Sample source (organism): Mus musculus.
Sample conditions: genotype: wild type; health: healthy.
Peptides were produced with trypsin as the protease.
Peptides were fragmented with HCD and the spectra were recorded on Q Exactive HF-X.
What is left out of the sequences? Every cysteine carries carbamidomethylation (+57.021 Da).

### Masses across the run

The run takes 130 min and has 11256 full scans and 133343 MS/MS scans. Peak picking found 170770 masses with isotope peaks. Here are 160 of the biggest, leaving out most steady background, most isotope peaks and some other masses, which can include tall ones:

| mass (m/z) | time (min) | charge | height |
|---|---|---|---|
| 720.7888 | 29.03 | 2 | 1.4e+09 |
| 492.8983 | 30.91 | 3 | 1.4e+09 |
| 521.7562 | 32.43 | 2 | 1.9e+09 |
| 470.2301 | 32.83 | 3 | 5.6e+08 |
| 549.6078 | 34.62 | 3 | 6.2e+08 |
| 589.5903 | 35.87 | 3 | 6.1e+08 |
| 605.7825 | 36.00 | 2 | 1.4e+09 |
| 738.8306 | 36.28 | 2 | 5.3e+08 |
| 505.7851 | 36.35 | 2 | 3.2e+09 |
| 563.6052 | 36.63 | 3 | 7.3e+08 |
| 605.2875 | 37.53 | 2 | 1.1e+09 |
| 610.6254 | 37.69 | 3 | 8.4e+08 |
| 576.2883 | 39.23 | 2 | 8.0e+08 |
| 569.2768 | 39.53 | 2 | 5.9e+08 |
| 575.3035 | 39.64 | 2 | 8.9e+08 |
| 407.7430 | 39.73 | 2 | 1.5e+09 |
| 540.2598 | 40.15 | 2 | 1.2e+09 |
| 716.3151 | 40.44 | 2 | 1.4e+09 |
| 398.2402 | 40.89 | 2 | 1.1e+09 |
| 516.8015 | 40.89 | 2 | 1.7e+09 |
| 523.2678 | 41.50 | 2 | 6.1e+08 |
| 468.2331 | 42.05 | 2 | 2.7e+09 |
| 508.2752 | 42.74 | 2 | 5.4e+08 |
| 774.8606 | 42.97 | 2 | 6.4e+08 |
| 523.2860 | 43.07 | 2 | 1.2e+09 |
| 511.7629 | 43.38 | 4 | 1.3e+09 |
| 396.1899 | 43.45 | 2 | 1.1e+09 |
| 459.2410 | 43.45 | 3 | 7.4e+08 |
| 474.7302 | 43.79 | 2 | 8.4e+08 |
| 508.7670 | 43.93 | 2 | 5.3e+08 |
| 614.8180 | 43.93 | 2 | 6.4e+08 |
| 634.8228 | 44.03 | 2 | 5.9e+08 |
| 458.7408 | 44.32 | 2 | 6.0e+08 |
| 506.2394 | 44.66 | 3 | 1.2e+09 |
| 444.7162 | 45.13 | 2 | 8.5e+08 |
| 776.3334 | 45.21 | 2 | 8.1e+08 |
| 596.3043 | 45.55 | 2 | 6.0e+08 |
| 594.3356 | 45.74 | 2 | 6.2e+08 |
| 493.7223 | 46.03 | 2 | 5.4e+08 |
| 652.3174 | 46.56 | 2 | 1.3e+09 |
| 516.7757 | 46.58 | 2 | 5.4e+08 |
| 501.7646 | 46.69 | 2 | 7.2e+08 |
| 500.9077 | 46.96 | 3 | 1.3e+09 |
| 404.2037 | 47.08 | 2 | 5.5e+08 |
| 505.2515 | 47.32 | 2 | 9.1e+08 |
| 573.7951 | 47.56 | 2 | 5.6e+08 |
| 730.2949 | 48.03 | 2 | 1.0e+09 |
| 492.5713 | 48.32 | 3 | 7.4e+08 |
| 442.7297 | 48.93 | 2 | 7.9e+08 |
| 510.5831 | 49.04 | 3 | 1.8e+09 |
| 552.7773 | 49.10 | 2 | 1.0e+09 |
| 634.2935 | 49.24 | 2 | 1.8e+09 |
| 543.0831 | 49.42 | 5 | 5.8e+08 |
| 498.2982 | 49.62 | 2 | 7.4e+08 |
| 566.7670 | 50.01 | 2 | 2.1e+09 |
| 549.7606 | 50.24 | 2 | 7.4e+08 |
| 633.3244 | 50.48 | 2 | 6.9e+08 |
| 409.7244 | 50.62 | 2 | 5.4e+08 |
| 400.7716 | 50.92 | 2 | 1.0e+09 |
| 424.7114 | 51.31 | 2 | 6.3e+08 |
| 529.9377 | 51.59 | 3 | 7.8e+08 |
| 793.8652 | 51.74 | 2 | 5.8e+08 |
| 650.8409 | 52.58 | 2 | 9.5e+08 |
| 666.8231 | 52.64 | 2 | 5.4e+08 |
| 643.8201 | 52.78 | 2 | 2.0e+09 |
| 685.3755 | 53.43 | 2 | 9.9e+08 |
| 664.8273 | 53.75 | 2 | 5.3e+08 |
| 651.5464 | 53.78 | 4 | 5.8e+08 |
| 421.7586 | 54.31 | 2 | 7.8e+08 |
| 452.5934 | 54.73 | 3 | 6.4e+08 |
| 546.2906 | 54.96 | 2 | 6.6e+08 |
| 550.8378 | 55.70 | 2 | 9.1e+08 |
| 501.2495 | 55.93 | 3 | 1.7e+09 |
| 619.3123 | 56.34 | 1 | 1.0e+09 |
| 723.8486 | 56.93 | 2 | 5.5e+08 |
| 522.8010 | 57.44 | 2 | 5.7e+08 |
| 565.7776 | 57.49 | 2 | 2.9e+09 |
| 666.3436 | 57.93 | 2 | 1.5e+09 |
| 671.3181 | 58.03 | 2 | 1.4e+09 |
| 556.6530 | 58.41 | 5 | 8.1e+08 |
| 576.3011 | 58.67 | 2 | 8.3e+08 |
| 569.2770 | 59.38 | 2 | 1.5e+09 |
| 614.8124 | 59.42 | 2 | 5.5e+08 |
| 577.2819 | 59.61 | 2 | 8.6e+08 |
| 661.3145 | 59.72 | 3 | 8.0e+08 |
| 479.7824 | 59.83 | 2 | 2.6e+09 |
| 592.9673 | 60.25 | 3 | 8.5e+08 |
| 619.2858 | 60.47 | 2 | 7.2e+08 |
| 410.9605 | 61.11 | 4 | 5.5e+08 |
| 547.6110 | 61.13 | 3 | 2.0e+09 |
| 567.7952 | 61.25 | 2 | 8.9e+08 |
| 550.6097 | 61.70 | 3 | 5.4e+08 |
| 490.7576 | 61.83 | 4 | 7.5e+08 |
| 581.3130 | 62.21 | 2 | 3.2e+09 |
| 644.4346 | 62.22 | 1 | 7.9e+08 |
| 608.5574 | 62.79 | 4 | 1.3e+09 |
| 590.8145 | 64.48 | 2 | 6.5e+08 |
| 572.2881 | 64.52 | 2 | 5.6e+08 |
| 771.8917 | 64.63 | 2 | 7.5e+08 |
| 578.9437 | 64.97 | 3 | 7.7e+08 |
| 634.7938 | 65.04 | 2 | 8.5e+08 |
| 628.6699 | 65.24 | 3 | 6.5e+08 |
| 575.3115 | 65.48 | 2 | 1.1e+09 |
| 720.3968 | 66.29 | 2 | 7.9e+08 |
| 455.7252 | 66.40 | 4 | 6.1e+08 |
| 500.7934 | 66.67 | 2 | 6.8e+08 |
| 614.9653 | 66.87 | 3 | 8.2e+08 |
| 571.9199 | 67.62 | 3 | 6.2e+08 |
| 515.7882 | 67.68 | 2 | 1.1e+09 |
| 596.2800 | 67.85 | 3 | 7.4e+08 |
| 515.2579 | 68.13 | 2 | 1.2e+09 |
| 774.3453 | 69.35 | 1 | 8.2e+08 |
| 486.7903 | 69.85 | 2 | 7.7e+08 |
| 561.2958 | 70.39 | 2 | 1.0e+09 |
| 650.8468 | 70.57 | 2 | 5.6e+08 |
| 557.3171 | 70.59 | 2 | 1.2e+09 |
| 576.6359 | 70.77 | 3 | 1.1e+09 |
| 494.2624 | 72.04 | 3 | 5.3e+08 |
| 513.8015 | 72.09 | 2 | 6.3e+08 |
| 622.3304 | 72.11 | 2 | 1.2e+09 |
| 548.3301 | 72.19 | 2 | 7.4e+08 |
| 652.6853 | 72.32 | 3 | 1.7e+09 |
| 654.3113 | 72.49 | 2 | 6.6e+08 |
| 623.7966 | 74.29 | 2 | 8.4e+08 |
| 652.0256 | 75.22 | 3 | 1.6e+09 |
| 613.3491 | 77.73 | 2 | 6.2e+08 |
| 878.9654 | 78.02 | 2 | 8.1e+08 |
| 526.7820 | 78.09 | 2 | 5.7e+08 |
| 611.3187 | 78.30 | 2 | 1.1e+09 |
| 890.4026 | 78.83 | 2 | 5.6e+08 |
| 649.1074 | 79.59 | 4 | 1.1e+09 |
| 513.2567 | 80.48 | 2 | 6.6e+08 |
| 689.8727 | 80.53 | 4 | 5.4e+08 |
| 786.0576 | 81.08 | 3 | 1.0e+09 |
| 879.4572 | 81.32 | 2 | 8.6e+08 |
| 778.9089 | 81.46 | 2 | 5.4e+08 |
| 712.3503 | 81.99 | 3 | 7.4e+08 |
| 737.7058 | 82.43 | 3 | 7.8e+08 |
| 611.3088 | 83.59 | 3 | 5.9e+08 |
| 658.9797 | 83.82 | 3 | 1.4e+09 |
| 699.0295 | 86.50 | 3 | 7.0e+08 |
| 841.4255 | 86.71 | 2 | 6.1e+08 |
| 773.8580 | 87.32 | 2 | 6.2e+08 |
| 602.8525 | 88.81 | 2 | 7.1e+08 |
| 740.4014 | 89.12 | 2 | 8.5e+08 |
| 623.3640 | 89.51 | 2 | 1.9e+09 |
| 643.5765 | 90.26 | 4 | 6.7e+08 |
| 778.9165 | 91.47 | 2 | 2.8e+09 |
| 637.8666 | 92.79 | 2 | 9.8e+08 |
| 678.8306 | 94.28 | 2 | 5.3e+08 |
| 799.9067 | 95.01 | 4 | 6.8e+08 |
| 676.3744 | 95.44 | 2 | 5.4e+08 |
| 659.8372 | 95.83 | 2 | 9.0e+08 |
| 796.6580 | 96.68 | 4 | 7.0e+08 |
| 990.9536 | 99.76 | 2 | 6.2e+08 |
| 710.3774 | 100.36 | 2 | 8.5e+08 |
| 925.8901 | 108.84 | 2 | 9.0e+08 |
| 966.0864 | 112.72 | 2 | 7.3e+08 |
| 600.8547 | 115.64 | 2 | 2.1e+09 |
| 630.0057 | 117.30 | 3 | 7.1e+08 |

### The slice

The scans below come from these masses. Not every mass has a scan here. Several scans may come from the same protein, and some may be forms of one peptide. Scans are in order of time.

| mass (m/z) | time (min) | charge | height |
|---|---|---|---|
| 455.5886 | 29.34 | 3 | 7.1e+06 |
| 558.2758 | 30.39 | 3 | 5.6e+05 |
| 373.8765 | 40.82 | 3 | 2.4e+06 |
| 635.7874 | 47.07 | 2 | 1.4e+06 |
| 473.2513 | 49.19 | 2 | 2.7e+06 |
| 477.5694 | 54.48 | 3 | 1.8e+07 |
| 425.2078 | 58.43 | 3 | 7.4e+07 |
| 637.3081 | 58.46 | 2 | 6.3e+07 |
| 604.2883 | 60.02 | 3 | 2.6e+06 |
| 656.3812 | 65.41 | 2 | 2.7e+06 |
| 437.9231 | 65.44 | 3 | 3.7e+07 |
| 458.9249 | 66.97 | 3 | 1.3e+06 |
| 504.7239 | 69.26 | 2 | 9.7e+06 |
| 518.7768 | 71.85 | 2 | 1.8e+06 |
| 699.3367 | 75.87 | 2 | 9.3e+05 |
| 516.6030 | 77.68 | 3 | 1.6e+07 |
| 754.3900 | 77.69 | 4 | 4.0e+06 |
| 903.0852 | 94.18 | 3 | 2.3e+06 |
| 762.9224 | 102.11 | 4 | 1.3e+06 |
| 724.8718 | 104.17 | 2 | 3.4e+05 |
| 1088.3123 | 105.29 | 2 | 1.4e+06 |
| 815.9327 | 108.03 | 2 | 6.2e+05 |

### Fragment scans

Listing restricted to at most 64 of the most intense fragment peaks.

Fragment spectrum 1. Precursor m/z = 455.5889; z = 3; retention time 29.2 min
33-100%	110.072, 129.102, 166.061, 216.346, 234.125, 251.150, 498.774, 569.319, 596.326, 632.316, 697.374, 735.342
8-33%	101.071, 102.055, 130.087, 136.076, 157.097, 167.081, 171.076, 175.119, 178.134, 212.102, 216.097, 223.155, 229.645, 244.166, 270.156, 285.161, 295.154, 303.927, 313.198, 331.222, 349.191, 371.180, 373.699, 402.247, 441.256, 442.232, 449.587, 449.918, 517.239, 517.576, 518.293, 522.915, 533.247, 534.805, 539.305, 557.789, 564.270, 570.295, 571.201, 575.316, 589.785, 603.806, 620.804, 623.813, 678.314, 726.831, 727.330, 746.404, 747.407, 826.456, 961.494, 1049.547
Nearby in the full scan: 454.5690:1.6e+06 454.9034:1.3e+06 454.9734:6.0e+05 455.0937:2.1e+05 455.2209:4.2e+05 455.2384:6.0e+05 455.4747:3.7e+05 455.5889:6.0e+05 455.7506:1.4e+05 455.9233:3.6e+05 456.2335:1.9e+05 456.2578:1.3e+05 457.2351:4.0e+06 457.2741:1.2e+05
Best hit: RGVQQVTGHGGLR (0.99)
Source protein: NADH dehydrogenase [ubiquinone] 1 alpha subcomplex subunit 12 (Ndufa12, Q7TMF3)
Peak identities: Imm-H 110.072; y7 697.374; b5 569.319; y6 596.326; y4 402.247; y1 175.119; b4 441.256; precursor-17^3 449.918; y5^2 270.156; b8 826.456; y5 539.305; Imm-Q 101.071; b5^2 285.161; b3 313.198; precursor-18^3 449.587; y7^2 349.191

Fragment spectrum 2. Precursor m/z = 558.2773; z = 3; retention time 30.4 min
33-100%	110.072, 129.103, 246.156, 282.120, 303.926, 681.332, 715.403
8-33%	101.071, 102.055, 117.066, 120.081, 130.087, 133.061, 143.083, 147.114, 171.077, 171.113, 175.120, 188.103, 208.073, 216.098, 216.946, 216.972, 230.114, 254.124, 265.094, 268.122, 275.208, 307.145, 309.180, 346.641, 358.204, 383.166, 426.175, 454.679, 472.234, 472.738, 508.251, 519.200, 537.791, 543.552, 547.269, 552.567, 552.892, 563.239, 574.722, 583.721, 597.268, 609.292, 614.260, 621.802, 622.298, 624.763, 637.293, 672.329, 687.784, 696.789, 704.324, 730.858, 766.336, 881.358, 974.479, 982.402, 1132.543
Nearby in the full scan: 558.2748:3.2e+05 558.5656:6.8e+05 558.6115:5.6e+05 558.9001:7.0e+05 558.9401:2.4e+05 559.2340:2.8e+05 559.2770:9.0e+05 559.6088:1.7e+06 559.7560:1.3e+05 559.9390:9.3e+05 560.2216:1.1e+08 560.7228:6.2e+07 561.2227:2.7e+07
Best hit: HKITHGGETLYECK (0.90)
Source protein: Zinc finger protein 869 (Zfp869, Q9DC47)
Peak identities: Imm-H 110.072; y1-18 129.103; y1 147.114; Imm-E 102.055; b5^2 309.180; y2 307.145; y1-17 130.087; y10^2 597.268; b10^2 537.791; b9-17^2 472.738

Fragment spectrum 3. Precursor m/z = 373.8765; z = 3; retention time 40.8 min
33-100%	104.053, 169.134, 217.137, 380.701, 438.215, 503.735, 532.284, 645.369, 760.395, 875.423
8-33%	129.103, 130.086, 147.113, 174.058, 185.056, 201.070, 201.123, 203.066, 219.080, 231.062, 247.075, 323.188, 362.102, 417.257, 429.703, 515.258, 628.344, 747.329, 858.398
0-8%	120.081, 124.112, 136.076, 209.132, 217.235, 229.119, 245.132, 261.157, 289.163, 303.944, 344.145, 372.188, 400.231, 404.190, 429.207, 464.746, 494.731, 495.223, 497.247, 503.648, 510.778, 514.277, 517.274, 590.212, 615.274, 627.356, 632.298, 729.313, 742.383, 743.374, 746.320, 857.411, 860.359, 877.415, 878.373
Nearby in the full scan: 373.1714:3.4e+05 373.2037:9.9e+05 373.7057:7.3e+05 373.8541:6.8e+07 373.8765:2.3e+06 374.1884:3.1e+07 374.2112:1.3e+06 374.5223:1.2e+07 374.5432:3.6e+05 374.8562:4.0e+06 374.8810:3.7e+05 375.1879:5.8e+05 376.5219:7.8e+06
Best hit: KTQDIDRNK with an M+2 precursor (0.65); alternatively KTQIDDRNK with an M+2 precursor (0.10); alternatively VLDIFRDNK (0.05)
Peak identities (first sequence): y4 532.284; y6^2 380.701; y6 760.395; y5 645.369; y5^2 323.188; y3 417.257; y1-18 129.103; y4-17 515.258; y1 147.113; y1-17 130.086; y5-17 628.344; y6-17 743.374; y4-18 514.277; y2 261.157; internal-DID 344.145; y5-18 627.356; y6-18 742.383; y3-17 400.231; y6-17^2 372.188; y3^2 209.132

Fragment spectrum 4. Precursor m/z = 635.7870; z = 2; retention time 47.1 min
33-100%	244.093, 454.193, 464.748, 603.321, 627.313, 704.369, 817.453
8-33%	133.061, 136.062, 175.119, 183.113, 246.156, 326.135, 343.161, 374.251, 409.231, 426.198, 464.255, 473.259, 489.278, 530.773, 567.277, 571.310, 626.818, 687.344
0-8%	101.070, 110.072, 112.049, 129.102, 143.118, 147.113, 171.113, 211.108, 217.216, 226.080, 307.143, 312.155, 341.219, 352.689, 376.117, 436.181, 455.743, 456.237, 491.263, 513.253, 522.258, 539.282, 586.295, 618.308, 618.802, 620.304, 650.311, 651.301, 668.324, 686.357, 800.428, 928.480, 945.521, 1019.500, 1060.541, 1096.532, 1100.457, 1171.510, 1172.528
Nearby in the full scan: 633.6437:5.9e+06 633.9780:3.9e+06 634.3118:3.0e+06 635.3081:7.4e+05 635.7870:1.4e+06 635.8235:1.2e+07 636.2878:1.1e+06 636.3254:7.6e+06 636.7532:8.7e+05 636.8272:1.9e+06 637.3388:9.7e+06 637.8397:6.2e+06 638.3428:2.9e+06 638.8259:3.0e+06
Best hit: VADSDYEAICK (0.90)
Source protein: Isoform 2 of Myomegalin (Pde4dip, Q80YT7-2) (or a close relative)
Peak identities: a2 143.118; b2 171.113; y1-18 129.102; y9 1100.457; y4 491.263; y2 307.143; y1 147.113; y5 620.304; y10 1171.510

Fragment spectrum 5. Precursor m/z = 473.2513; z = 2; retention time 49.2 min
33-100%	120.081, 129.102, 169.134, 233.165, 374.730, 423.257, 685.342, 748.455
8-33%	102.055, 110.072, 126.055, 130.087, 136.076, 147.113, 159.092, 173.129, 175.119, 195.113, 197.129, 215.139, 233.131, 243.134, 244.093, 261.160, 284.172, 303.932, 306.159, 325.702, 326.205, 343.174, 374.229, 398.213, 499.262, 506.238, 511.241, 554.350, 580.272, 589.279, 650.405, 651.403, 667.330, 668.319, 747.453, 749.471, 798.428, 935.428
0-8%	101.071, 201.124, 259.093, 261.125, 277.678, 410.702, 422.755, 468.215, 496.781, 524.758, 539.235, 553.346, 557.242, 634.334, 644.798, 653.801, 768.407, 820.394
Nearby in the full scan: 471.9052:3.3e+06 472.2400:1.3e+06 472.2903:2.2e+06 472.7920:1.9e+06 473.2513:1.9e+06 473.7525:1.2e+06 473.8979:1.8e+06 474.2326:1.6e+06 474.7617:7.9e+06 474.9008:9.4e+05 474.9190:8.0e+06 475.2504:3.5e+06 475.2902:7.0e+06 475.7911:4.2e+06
Best hit: FIWTNHK (0.99)
Source protein: NADH dehydrogenase [ubiquinone] 1 alpha subcomplex subunit 12 (Ndufa12, Q7TMF3)
Peak identities: a2 233.165; Imm-F 120.081; y5 685.342; y1-18 129.102; Imm-W 159.092; y4 499.262; y1 147.113; b2 261.160; y5-17 668.319; y5-18 667.330; Imm-H 110.072; y2 284.172; y1-17 130.087; y3 398.213; y5^2 343.174; y6 798.428; internal-WTNH 539.235
Probably co-isolated: LEELDADKAEMR (3+, m/z 473.90): y1 175.119; b2 243.134; y2 306.159; y4 506.238; y5 634.334; y7 820.394; y8 935.428

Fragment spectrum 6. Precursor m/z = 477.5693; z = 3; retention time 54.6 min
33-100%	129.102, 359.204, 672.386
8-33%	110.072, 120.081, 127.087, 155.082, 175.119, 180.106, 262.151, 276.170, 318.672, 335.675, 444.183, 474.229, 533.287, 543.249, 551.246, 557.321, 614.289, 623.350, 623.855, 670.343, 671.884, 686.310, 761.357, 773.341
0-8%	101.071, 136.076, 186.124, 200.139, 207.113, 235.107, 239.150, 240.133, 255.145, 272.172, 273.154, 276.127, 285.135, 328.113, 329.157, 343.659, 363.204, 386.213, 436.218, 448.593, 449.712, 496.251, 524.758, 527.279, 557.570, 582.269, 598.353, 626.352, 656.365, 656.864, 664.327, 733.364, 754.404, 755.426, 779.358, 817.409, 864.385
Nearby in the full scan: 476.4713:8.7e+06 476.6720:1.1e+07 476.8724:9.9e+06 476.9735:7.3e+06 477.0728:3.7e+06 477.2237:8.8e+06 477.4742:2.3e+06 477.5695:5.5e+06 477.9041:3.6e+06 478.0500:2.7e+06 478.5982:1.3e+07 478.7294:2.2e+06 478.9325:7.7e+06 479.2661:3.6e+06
Best hit: RGN[Deamidated]DVAFHFNPR (0.90)
Source protein: Galectin-3 (Lgals3, P16110)
Peak identities: Imm-F 120.081; Imm-H 110.072; y4 533.287; y1 175.119; b7 761.357; y5^2 335.675; b6 614.289; y5 670.343; b4 444.183; b5 543.249; b3 329.157; a7 733.364; y7-17^2 436.218; y2-17 255.145; y3 386.213; y2 272.172; y6 817.409; b8^2 449.712

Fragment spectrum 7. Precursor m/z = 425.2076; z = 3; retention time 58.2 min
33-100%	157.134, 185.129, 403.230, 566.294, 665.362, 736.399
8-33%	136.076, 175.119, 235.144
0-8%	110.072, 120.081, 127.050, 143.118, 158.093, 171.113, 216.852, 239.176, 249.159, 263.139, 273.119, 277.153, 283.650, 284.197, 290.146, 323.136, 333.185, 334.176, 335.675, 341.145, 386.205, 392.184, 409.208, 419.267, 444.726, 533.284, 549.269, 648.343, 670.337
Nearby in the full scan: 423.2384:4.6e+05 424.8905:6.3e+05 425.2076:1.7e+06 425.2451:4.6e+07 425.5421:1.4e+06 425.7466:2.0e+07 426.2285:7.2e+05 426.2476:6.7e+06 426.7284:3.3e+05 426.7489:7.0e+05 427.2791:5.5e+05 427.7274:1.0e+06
Compared with scan 6, the neutral mass is about 157.09 Da lighter. The peaks in common include that scan's y1, y4, y5 and y5^2.
Best hit: GNDVAFHFNPR (0.90)
Source protein: Galectin-3 (Lgals3, P16110)
Peak identities: y1 175.119; y5^2 335.675; Imm-H 110.072; y4 533.284; y7^2 444.726; y5 670.337; y1-17 158.093; Imm-F 120.081; y6^2 409.208

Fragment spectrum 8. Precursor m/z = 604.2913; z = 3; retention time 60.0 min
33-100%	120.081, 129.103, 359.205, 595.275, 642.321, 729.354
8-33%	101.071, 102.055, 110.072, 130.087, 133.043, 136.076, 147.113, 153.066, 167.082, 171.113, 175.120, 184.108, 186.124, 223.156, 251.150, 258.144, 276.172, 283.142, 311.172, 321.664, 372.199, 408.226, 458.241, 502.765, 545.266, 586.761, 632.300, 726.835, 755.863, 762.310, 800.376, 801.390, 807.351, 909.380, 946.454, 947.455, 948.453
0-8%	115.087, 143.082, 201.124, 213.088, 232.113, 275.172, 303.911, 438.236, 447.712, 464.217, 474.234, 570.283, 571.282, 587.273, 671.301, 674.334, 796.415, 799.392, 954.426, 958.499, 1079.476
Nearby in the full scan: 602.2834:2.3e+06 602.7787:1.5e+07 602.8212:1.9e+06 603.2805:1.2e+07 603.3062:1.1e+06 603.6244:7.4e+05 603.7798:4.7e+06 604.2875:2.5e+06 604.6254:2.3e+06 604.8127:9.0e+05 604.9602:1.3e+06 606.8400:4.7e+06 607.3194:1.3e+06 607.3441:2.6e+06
Best hit: DGKYDLDFKSPADPSR (0.99)
Source protein: Gamma-enolase (Eno2, P17183)
Peak identities: Imm-F 120.081; y3 359.205; y7 729.354; y6 642.321; Imm-Y 136.076; y6^2 321.664; b7 807.351; y1 175.120; y13^2 755.863; b3-18 283.142; y5 545.266; y9^2 502.765; b13^2 726.835; y12^2 674.334; b8 954.426; b4 464.217; y4 474.234

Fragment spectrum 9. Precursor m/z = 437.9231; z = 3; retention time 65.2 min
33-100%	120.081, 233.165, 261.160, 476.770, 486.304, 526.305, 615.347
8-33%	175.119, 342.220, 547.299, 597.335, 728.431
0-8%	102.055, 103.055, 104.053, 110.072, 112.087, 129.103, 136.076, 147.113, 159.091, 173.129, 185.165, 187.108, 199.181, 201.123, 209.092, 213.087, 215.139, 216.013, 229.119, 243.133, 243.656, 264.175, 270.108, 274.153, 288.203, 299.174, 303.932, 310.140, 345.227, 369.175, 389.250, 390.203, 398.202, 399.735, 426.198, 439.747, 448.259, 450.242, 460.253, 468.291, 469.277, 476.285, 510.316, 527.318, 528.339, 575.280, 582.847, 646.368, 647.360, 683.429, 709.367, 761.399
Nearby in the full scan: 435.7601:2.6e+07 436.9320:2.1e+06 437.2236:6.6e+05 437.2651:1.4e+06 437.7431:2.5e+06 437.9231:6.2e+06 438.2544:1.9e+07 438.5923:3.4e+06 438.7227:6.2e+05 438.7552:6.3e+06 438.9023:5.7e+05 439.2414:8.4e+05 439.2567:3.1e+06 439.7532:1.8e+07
Best hit: FLVGPDGVPVRR (0.99)
Source protein: Glutathione peroxidase 1 (Gpx1, P11352)
Peak identities: a2 233.165; Imm-F 120.081; y10^2 526.305; b2 261.160; y9^2 476.770; y6^2 342.220; y1 175.119; y11^2 582.847; y8^2 448.259; y4-17 510.316; y4^2 264.175; internal-GPD 270.108; y8-17^2 439.747; internal-VGPD 369.175; Imm-R-17 112.087; y7^2 399.735; internal-PD 213.087; y6 683.429

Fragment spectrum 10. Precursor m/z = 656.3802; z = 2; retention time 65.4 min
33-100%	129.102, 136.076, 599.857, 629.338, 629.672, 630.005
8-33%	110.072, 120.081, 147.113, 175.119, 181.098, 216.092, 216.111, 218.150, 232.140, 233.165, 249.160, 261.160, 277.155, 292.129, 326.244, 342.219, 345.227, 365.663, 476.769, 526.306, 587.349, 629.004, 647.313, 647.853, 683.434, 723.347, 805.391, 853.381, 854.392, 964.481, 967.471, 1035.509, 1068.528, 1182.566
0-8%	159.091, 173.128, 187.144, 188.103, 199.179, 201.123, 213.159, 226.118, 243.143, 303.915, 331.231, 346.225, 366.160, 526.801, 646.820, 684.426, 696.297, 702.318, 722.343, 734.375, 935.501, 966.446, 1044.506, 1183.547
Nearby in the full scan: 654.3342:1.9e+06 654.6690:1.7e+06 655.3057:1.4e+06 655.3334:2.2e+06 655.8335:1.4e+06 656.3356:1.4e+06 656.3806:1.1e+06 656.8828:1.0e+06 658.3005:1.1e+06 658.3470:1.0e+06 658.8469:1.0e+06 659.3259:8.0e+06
Same neutral mass as scan 9, in a different charge state and at about the same time. Recurring here: that scan's b2, y1, y6, y6^2, y9^2 and y10^2.
Best hit: FLVGPDGVPVRR (0.90)
Source protein: Glutathione peroxidase 1 (Gpx1, P11352)
Peak identities: b6 629.338; Imm-F 120.081; y1 175.119; b2 261.160; y6 683.434; y6^2 342.219; y10^2 526.306; a2 233.165; y9^2 476.769; y9-17 935.501

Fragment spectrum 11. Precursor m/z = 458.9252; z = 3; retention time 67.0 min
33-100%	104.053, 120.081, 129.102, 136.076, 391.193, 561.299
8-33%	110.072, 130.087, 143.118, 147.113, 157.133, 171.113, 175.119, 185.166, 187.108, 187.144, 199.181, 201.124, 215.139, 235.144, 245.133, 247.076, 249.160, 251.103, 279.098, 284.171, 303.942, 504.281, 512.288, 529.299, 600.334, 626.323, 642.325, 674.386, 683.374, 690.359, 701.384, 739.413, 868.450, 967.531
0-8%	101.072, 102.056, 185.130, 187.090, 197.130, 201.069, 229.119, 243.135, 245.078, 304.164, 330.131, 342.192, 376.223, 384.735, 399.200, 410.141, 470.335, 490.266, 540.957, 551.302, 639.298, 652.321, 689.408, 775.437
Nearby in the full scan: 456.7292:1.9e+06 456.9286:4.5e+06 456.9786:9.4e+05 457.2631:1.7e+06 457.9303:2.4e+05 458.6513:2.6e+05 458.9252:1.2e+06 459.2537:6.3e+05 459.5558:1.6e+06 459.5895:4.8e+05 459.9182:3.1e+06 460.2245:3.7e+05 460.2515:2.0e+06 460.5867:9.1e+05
Best hit: KSELAATLGLSER (0.99)
Source protein: Homeobox protein CDX-2 (Cdx2, P43241)
Peak identities: y5 561.299; y3 391.193; y1 175.119; b7 701.384; b7-18 683.374; y4 504.281; y6 674.386; b6 600.334; b5 529.299; y2 304.164; b7-18^2 342.192; y7 775.437; Imm-E 102.056
Probably co-isolated: MDYVEINIDHK (3+, m/z 459.56): y1 147.113; b2 247.076; y2 284.171; y3 399.200; b3 410.141; y5 626.323; y6 739.413; y7 868.450

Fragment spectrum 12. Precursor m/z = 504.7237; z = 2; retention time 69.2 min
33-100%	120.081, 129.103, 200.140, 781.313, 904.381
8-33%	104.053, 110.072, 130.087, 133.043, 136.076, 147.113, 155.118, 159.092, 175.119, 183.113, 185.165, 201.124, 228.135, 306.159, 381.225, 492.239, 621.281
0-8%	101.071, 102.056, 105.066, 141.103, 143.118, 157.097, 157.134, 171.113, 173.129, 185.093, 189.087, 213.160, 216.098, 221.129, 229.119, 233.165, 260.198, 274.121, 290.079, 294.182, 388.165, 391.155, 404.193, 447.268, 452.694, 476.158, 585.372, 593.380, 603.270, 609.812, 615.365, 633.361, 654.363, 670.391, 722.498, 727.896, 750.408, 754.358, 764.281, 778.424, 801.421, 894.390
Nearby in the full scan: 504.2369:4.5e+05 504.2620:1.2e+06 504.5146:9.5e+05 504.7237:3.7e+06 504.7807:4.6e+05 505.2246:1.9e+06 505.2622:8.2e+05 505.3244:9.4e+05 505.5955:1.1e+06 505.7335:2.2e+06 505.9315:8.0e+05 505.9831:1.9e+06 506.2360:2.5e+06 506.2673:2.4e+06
Best hit: NLCEWMR (0.99)
Source protein: Homeobox protein CDX-2 (Cdx2, P43241)
Peak identities: y5 781.313; a2 200.140; y4 621.281; y1 175.119; y3 492.239; Imm-M 104.053; b2 228.135; Imm-C(cam) 133.043; Imm-W 159.092; y2 306.159; Imm-E 102.056; y5-17 764.281; internal-CEW 476.158; b3 388.165; y4-18 603.270; internal-CE 290.079; y6 894.390; y5^2 391.155; internal-LC 274.121

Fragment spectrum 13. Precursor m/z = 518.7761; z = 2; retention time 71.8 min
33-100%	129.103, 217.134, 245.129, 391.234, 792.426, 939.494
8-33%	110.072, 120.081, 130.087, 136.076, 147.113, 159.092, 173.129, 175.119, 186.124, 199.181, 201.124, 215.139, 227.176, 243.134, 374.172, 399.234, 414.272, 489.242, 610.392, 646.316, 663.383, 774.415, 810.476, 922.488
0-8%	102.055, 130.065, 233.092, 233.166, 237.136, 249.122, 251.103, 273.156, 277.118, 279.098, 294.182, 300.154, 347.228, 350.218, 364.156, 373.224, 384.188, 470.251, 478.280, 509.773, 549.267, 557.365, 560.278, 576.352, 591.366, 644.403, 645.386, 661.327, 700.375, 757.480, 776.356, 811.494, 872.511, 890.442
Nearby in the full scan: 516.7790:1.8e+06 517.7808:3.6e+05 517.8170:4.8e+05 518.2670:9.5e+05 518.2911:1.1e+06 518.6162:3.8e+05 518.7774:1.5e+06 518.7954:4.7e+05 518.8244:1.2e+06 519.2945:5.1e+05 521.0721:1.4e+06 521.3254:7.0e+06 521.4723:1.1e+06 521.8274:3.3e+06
Best hit: PFESGKPFK (0.99)
Source protein: Galectin-3 (Lgals3, P16110)
Peak identities: a2 217.134; y7 792.426; y1-18 129.103; y8 939.494; b2 245.129; y3 391.234; y6 663.383; Imm-F 120.081; y1 147.113; b3 374.172; y7-18 774.415; y1-17 130.087; internal-GK 186.124; b6 646.316; y5 576.352; internal-SGK 273.156; precursor-18^2 509.773; y8^2 470.251; y3-18 373.224; y2 294.182; internal-FE 277.118; internal-FE-28 249.122; Imm-E 102.055; b8 890.442

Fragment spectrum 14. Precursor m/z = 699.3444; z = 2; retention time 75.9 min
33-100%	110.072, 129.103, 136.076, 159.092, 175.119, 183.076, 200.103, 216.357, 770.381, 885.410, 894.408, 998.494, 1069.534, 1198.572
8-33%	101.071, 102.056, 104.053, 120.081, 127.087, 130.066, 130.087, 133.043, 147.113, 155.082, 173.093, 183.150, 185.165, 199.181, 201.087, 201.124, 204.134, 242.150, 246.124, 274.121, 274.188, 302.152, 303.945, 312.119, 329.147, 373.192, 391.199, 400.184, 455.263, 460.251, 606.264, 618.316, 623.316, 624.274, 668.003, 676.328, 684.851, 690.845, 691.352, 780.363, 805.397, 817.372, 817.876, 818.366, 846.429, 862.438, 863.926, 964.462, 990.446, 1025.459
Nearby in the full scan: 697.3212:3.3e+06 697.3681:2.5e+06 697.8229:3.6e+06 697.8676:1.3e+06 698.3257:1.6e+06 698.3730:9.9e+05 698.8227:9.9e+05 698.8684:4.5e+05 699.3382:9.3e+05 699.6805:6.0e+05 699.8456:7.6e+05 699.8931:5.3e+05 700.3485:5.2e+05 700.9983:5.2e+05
Best hit: AQEALDFYGEVR (0.90)
Source protein: Phosphatidylinositol 3,4,5-trisphosphate 3-phosphatase and dual-specificity protein phosphatase PTEN (Pten, O08586)
Peak identities: b2 200.103; Imm-Y 136.076; y7 885.410; y10 1198.572; y6 770.381; b2-17 183.076; y8 998.494; y1 175.119; y9 1069.534; b3 329.147; internal-EA 201.087; y5 623.316; Imm-Q 101.071; internal-EA-28 173.093; Imm-F 120.081; Imm-E 102.056; y2 274.188; b4 400.184; y4 460.251; b3-17 312.119

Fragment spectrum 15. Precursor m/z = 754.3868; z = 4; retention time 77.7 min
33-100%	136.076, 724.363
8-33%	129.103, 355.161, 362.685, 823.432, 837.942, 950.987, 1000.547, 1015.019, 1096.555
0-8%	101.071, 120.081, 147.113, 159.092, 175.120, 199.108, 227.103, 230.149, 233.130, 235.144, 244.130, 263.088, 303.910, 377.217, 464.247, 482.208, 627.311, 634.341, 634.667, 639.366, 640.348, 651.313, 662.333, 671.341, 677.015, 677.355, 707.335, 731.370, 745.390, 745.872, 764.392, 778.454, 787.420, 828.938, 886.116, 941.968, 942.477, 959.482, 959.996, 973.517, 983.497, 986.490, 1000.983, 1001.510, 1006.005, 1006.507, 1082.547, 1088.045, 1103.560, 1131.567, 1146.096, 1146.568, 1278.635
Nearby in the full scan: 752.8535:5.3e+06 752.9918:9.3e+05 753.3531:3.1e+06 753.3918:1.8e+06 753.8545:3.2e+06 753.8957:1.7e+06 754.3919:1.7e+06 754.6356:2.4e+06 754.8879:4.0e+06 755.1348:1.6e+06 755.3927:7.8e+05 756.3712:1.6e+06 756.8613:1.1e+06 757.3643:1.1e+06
Best hit: KFIWTNHKFNVSATPEQYVPYSTTR (0.90)
Source protein: NADH dehydrogenase [ubiquinone] 1 alpha subcomplex subunit 12 (Ndufa12, Q7TMF3)
Peak identities: y6 724.363; Imm-Y 136.076; b17^2 1015.019; y6^2 362.685; b14^2 837.942; internal-PEQ 355.161; b16^2 950.987; y7 823.432; b18^2 1096.555; internal-PE 227.103; y8 986.490; b17^3+i 677.355; y5 627.311; b17-17^2 1006.507; b14-18^2 828.938; Imm-Q 101.071; y4 464.247; b18-17^2 1088.045; y1 175.120; b16-17^2 942.477; y6-17 707.335; b13^2 787.420; b17-18^2 1006.005; b17^3 677.015; b18^3 731.370; Imm-W 159.092; Imm-F 120.081; b19^3 764.392; y3 377.217; internal-TP 199.108

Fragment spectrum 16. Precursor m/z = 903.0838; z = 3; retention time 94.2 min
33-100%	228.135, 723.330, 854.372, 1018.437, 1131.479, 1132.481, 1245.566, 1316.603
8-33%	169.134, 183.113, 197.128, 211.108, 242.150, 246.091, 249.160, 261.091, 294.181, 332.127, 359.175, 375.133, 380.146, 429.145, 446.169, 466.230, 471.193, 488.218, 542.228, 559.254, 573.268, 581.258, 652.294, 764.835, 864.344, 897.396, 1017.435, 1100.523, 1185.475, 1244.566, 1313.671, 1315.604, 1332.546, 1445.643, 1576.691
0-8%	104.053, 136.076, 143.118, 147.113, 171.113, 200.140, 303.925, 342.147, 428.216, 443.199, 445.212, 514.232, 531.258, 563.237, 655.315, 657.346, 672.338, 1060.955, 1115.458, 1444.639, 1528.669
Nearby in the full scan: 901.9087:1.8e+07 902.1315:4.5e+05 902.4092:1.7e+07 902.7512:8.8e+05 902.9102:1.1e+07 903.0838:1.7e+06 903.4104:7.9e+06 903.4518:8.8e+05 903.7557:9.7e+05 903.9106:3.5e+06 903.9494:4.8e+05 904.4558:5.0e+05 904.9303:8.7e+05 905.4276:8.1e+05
Best hit: unassigned

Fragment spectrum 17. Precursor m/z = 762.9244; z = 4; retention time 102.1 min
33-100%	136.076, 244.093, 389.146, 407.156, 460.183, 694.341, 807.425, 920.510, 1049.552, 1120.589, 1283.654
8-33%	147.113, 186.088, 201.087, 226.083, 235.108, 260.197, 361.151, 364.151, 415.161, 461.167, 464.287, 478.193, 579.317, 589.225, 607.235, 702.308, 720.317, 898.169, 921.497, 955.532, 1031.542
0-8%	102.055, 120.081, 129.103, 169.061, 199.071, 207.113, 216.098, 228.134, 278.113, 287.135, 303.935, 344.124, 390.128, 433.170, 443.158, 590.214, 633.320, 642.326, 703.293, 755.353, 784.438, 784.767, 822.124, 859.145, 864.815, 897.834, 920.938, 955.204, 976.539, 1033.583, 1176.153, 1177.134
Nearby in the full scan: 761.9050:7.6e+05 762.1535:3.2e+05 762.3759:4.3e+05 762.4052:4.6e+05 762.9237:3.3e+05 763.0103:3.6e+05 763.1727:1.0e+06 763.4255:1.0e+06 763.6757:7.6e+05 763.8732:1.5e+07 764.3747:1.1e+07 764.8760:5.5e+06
Best hit: GQTAVQISQALGLNKEEGIHQGFQLLLR (0.90)
Source protein: Leukocyte elastase inhibitor (Serpinb9, O08797)
Peak identities: b2 186.088; y26^3+i 955.532; y24^3+i 898.169; y25^3 921.497; y21^3+i 784.767; Imm-E 102.055; b2-17 169.061; y21^2 1176.153; y22^3 822.124; y17^2 976.539; y23^3 864.815; y24^3 897.834; b3 287.135; Imm-F 120.081; y26^3 955.204; y21^3 784.438

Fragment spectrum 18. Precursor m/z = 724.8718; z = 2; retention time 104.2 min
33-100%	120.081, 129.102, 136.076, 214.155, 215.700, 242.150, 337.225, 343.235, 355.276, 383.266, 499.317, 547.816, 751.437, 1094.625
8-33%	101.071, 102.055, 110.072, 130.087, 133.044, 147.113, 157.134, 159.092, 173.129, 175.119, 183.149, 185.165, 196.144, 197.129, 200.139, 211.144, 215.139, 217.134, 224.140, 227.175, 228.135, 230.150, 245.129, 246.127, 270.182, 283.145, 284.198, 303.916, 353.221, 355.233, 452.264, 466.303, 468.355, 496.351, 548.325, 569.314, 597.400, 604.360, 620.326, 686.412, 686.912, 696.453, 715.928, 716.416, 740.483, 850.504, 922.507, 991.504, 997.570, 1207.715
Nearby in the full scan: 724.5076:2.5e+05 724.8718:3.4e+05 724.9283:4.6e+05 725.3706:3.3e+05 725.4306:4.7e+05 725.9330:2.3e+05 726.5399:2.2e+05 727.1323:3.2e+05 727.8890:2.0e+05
Best hit: AICIEEIGVWMK (0.90)
Source protein: Cohesin subunit SA-1 (Stag1, Q9D3E6)
Peak identities: y1-18 129.102; y1 147.113; Imm-W 159.092; a2 157.134; Imm-C(cam) 133.044; Imm-E 102.055; y8 991.504; y5 620.326; y1-17 130.087
Probably co-isolated: QILPFVYQTIVK (2+, m/z 724.93): b2 242.150; b3 355.233; y6 751.437; y7 850.504; y8 997.570; y9 1094.625; y10 1207.715

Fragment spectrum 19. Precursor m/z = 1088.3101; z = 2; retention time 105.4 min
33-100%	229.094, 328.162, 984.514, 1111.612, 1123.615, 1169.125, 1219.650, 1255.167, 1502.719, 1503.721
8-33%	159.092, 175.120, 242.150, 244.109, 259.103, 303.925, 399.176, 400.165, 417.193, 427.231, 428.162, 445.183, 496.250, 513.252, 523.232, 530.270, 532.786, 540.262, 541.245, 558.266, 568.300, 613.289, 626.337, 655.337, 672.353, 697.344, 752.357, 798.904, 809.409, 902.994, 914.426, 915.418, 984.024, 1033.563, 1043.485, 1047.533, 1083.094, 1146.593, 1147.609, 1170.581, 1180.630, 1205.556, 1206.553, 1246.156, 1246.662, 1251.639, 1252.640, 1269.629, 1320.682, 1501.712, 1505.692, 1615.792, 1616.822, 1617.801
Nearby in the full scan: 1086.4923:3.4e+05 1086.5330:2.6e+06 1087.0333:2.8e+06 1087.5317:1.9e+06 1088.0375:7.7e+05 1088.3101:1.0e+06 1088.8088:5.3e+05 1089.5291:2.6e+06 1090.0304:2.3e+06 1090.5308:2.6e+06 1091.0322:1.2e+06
Best hit: unassigned

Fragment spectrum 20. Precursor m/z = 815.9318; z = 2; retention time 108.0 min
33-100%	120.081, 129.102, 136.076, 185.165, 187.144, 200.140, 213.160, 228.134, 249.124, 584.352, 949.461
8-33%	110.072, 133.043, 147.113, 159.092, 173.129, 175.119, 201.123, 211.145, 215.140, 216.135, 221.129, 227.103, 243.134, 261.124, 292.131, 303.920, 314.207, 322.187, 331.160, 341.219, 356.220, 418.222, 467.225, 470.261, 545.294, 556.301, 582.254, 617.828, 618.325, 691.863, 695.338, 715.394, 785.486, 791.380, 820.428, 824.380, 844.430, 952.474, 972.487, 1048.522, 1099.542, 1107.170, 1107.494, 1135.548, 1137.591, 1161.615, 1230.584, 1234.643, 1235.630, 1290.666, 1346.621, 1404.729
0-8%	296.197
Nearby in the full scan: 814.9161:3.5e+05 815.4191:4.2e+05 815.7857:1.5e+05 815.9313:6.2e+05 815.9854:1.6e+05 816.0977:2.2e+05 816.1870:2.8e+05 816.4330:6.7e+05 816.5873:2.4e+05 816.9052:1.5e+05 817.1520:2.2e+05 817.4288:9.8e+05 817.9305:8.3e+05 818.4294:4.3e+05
Best hit: NLLELVEYTHMLR (0.99)
Source protein: V-type proton ATPase 116 kDa subunit a 2 (Atp6v0a2, P15920)
Peak identities: Imm-Y 136.076; a2 200.140; b2 228.134; y7 949.461; y8 1048.522; y1 175.119; y9 1161.615; y10 1290.666; b3 341.219; Imm-H 110.072; y6 820.428; b4 470.261; internal-LLE 356.220; y4 556.301
Probably co-isolated: LVTISKDPYEACDGAHALVICTEWDMFKELDYER (5+, m/z 815.79): b2 213.160; b3 314.207; y3 467.225; y4 582.254; y5 695.338; y6 824.380; y7 952.474; y8 1099.542; y9 1230.584

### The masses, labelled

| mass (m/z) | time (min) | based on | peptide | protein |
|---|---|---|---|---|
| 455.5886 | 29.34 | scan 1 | RGVQQVTGHGGLR | Ndufa12 |
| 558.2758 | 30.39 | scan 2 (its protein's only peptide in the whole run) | HKITHGGETLYECK | Zfp869 (rests on one peptide) |
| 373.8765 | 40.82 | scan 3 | KTQDIDRNK with an M+2 precursor (uncertain) | - |
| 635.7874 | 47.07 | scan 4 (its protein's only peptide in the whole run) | VADSDYEAICK | Pde4dip (or a close relative) (rests on one peptide) |
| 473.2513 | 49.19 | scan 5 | FIWTNHK | Ndufa12 |
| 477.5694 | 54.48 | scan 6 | RGN[Deamidated]DVAFHFNPR | Lgals3 |
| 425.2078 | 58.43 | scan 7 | GNDVAFHFNPR | Lgals3 |
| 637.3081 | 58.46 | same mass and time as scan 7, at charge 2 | GNDVAFHFNPR | Lgals3 |
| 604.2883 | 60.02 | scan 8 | DGKYDLDFKSPADPSR | Eno2 |
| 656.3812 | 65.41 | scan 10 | FLVGPDGVPVRR | Gpx1 |
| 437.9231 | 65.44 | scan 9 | FLVGPDGVPVRR | Gpx1 |
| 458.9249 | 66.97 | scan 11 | KSELAATLGLSER | Cdx2 |
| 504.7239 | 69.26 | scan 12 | NLCEWMR | Cdx2 |
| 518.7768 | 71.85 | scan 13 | PFESGKPFK | Lgals3 |
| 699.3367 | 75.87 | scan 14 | AQEALDFYGEVR | Pten |
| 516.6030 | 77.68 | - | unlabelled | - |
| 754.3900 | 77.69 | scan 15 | KFIWTNHKFNVSATPEQYVPYSTTR | Ndufa12 |
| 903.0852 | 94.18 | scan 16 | unlabelled | - |
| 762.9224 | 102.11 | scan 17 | GQTAVQISQALGLNKEEGIHQGFQLLLR | Serpinb9 |
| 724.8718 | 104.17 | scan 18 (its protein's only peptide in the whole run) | AICIEEIGVWMK | Stag1 (rests on one peptide) |
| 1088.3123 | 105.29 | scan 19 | unlabelled | - |
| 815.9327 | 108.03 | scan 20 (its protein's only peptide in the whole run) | NLLELVEYTHMLR | Atp6v0a2 (rests on one peptide) |

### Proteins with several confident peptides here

- Scans 1, 5 and 15: 3 peptides of NADH dehydrogenase [ubiquinone] 1 alpha subcomplex subunit 12 (Ndufa12, Q7TMF3). These scans cover residues 9-21 and 107-131 of its 145 residues.
- Scans 6, 7 and 13: 3 peptides of Galectin-3 (Lgals3, P16110). These scans cover residues 165-176 and 205-213 of its 264 residues.
- Scans 11 and 12: 2 peptides of Homeobox protein CDX-2 (Cdx2, P43241). These scans cover residues 163-169 and 215-227 of its 311 residues.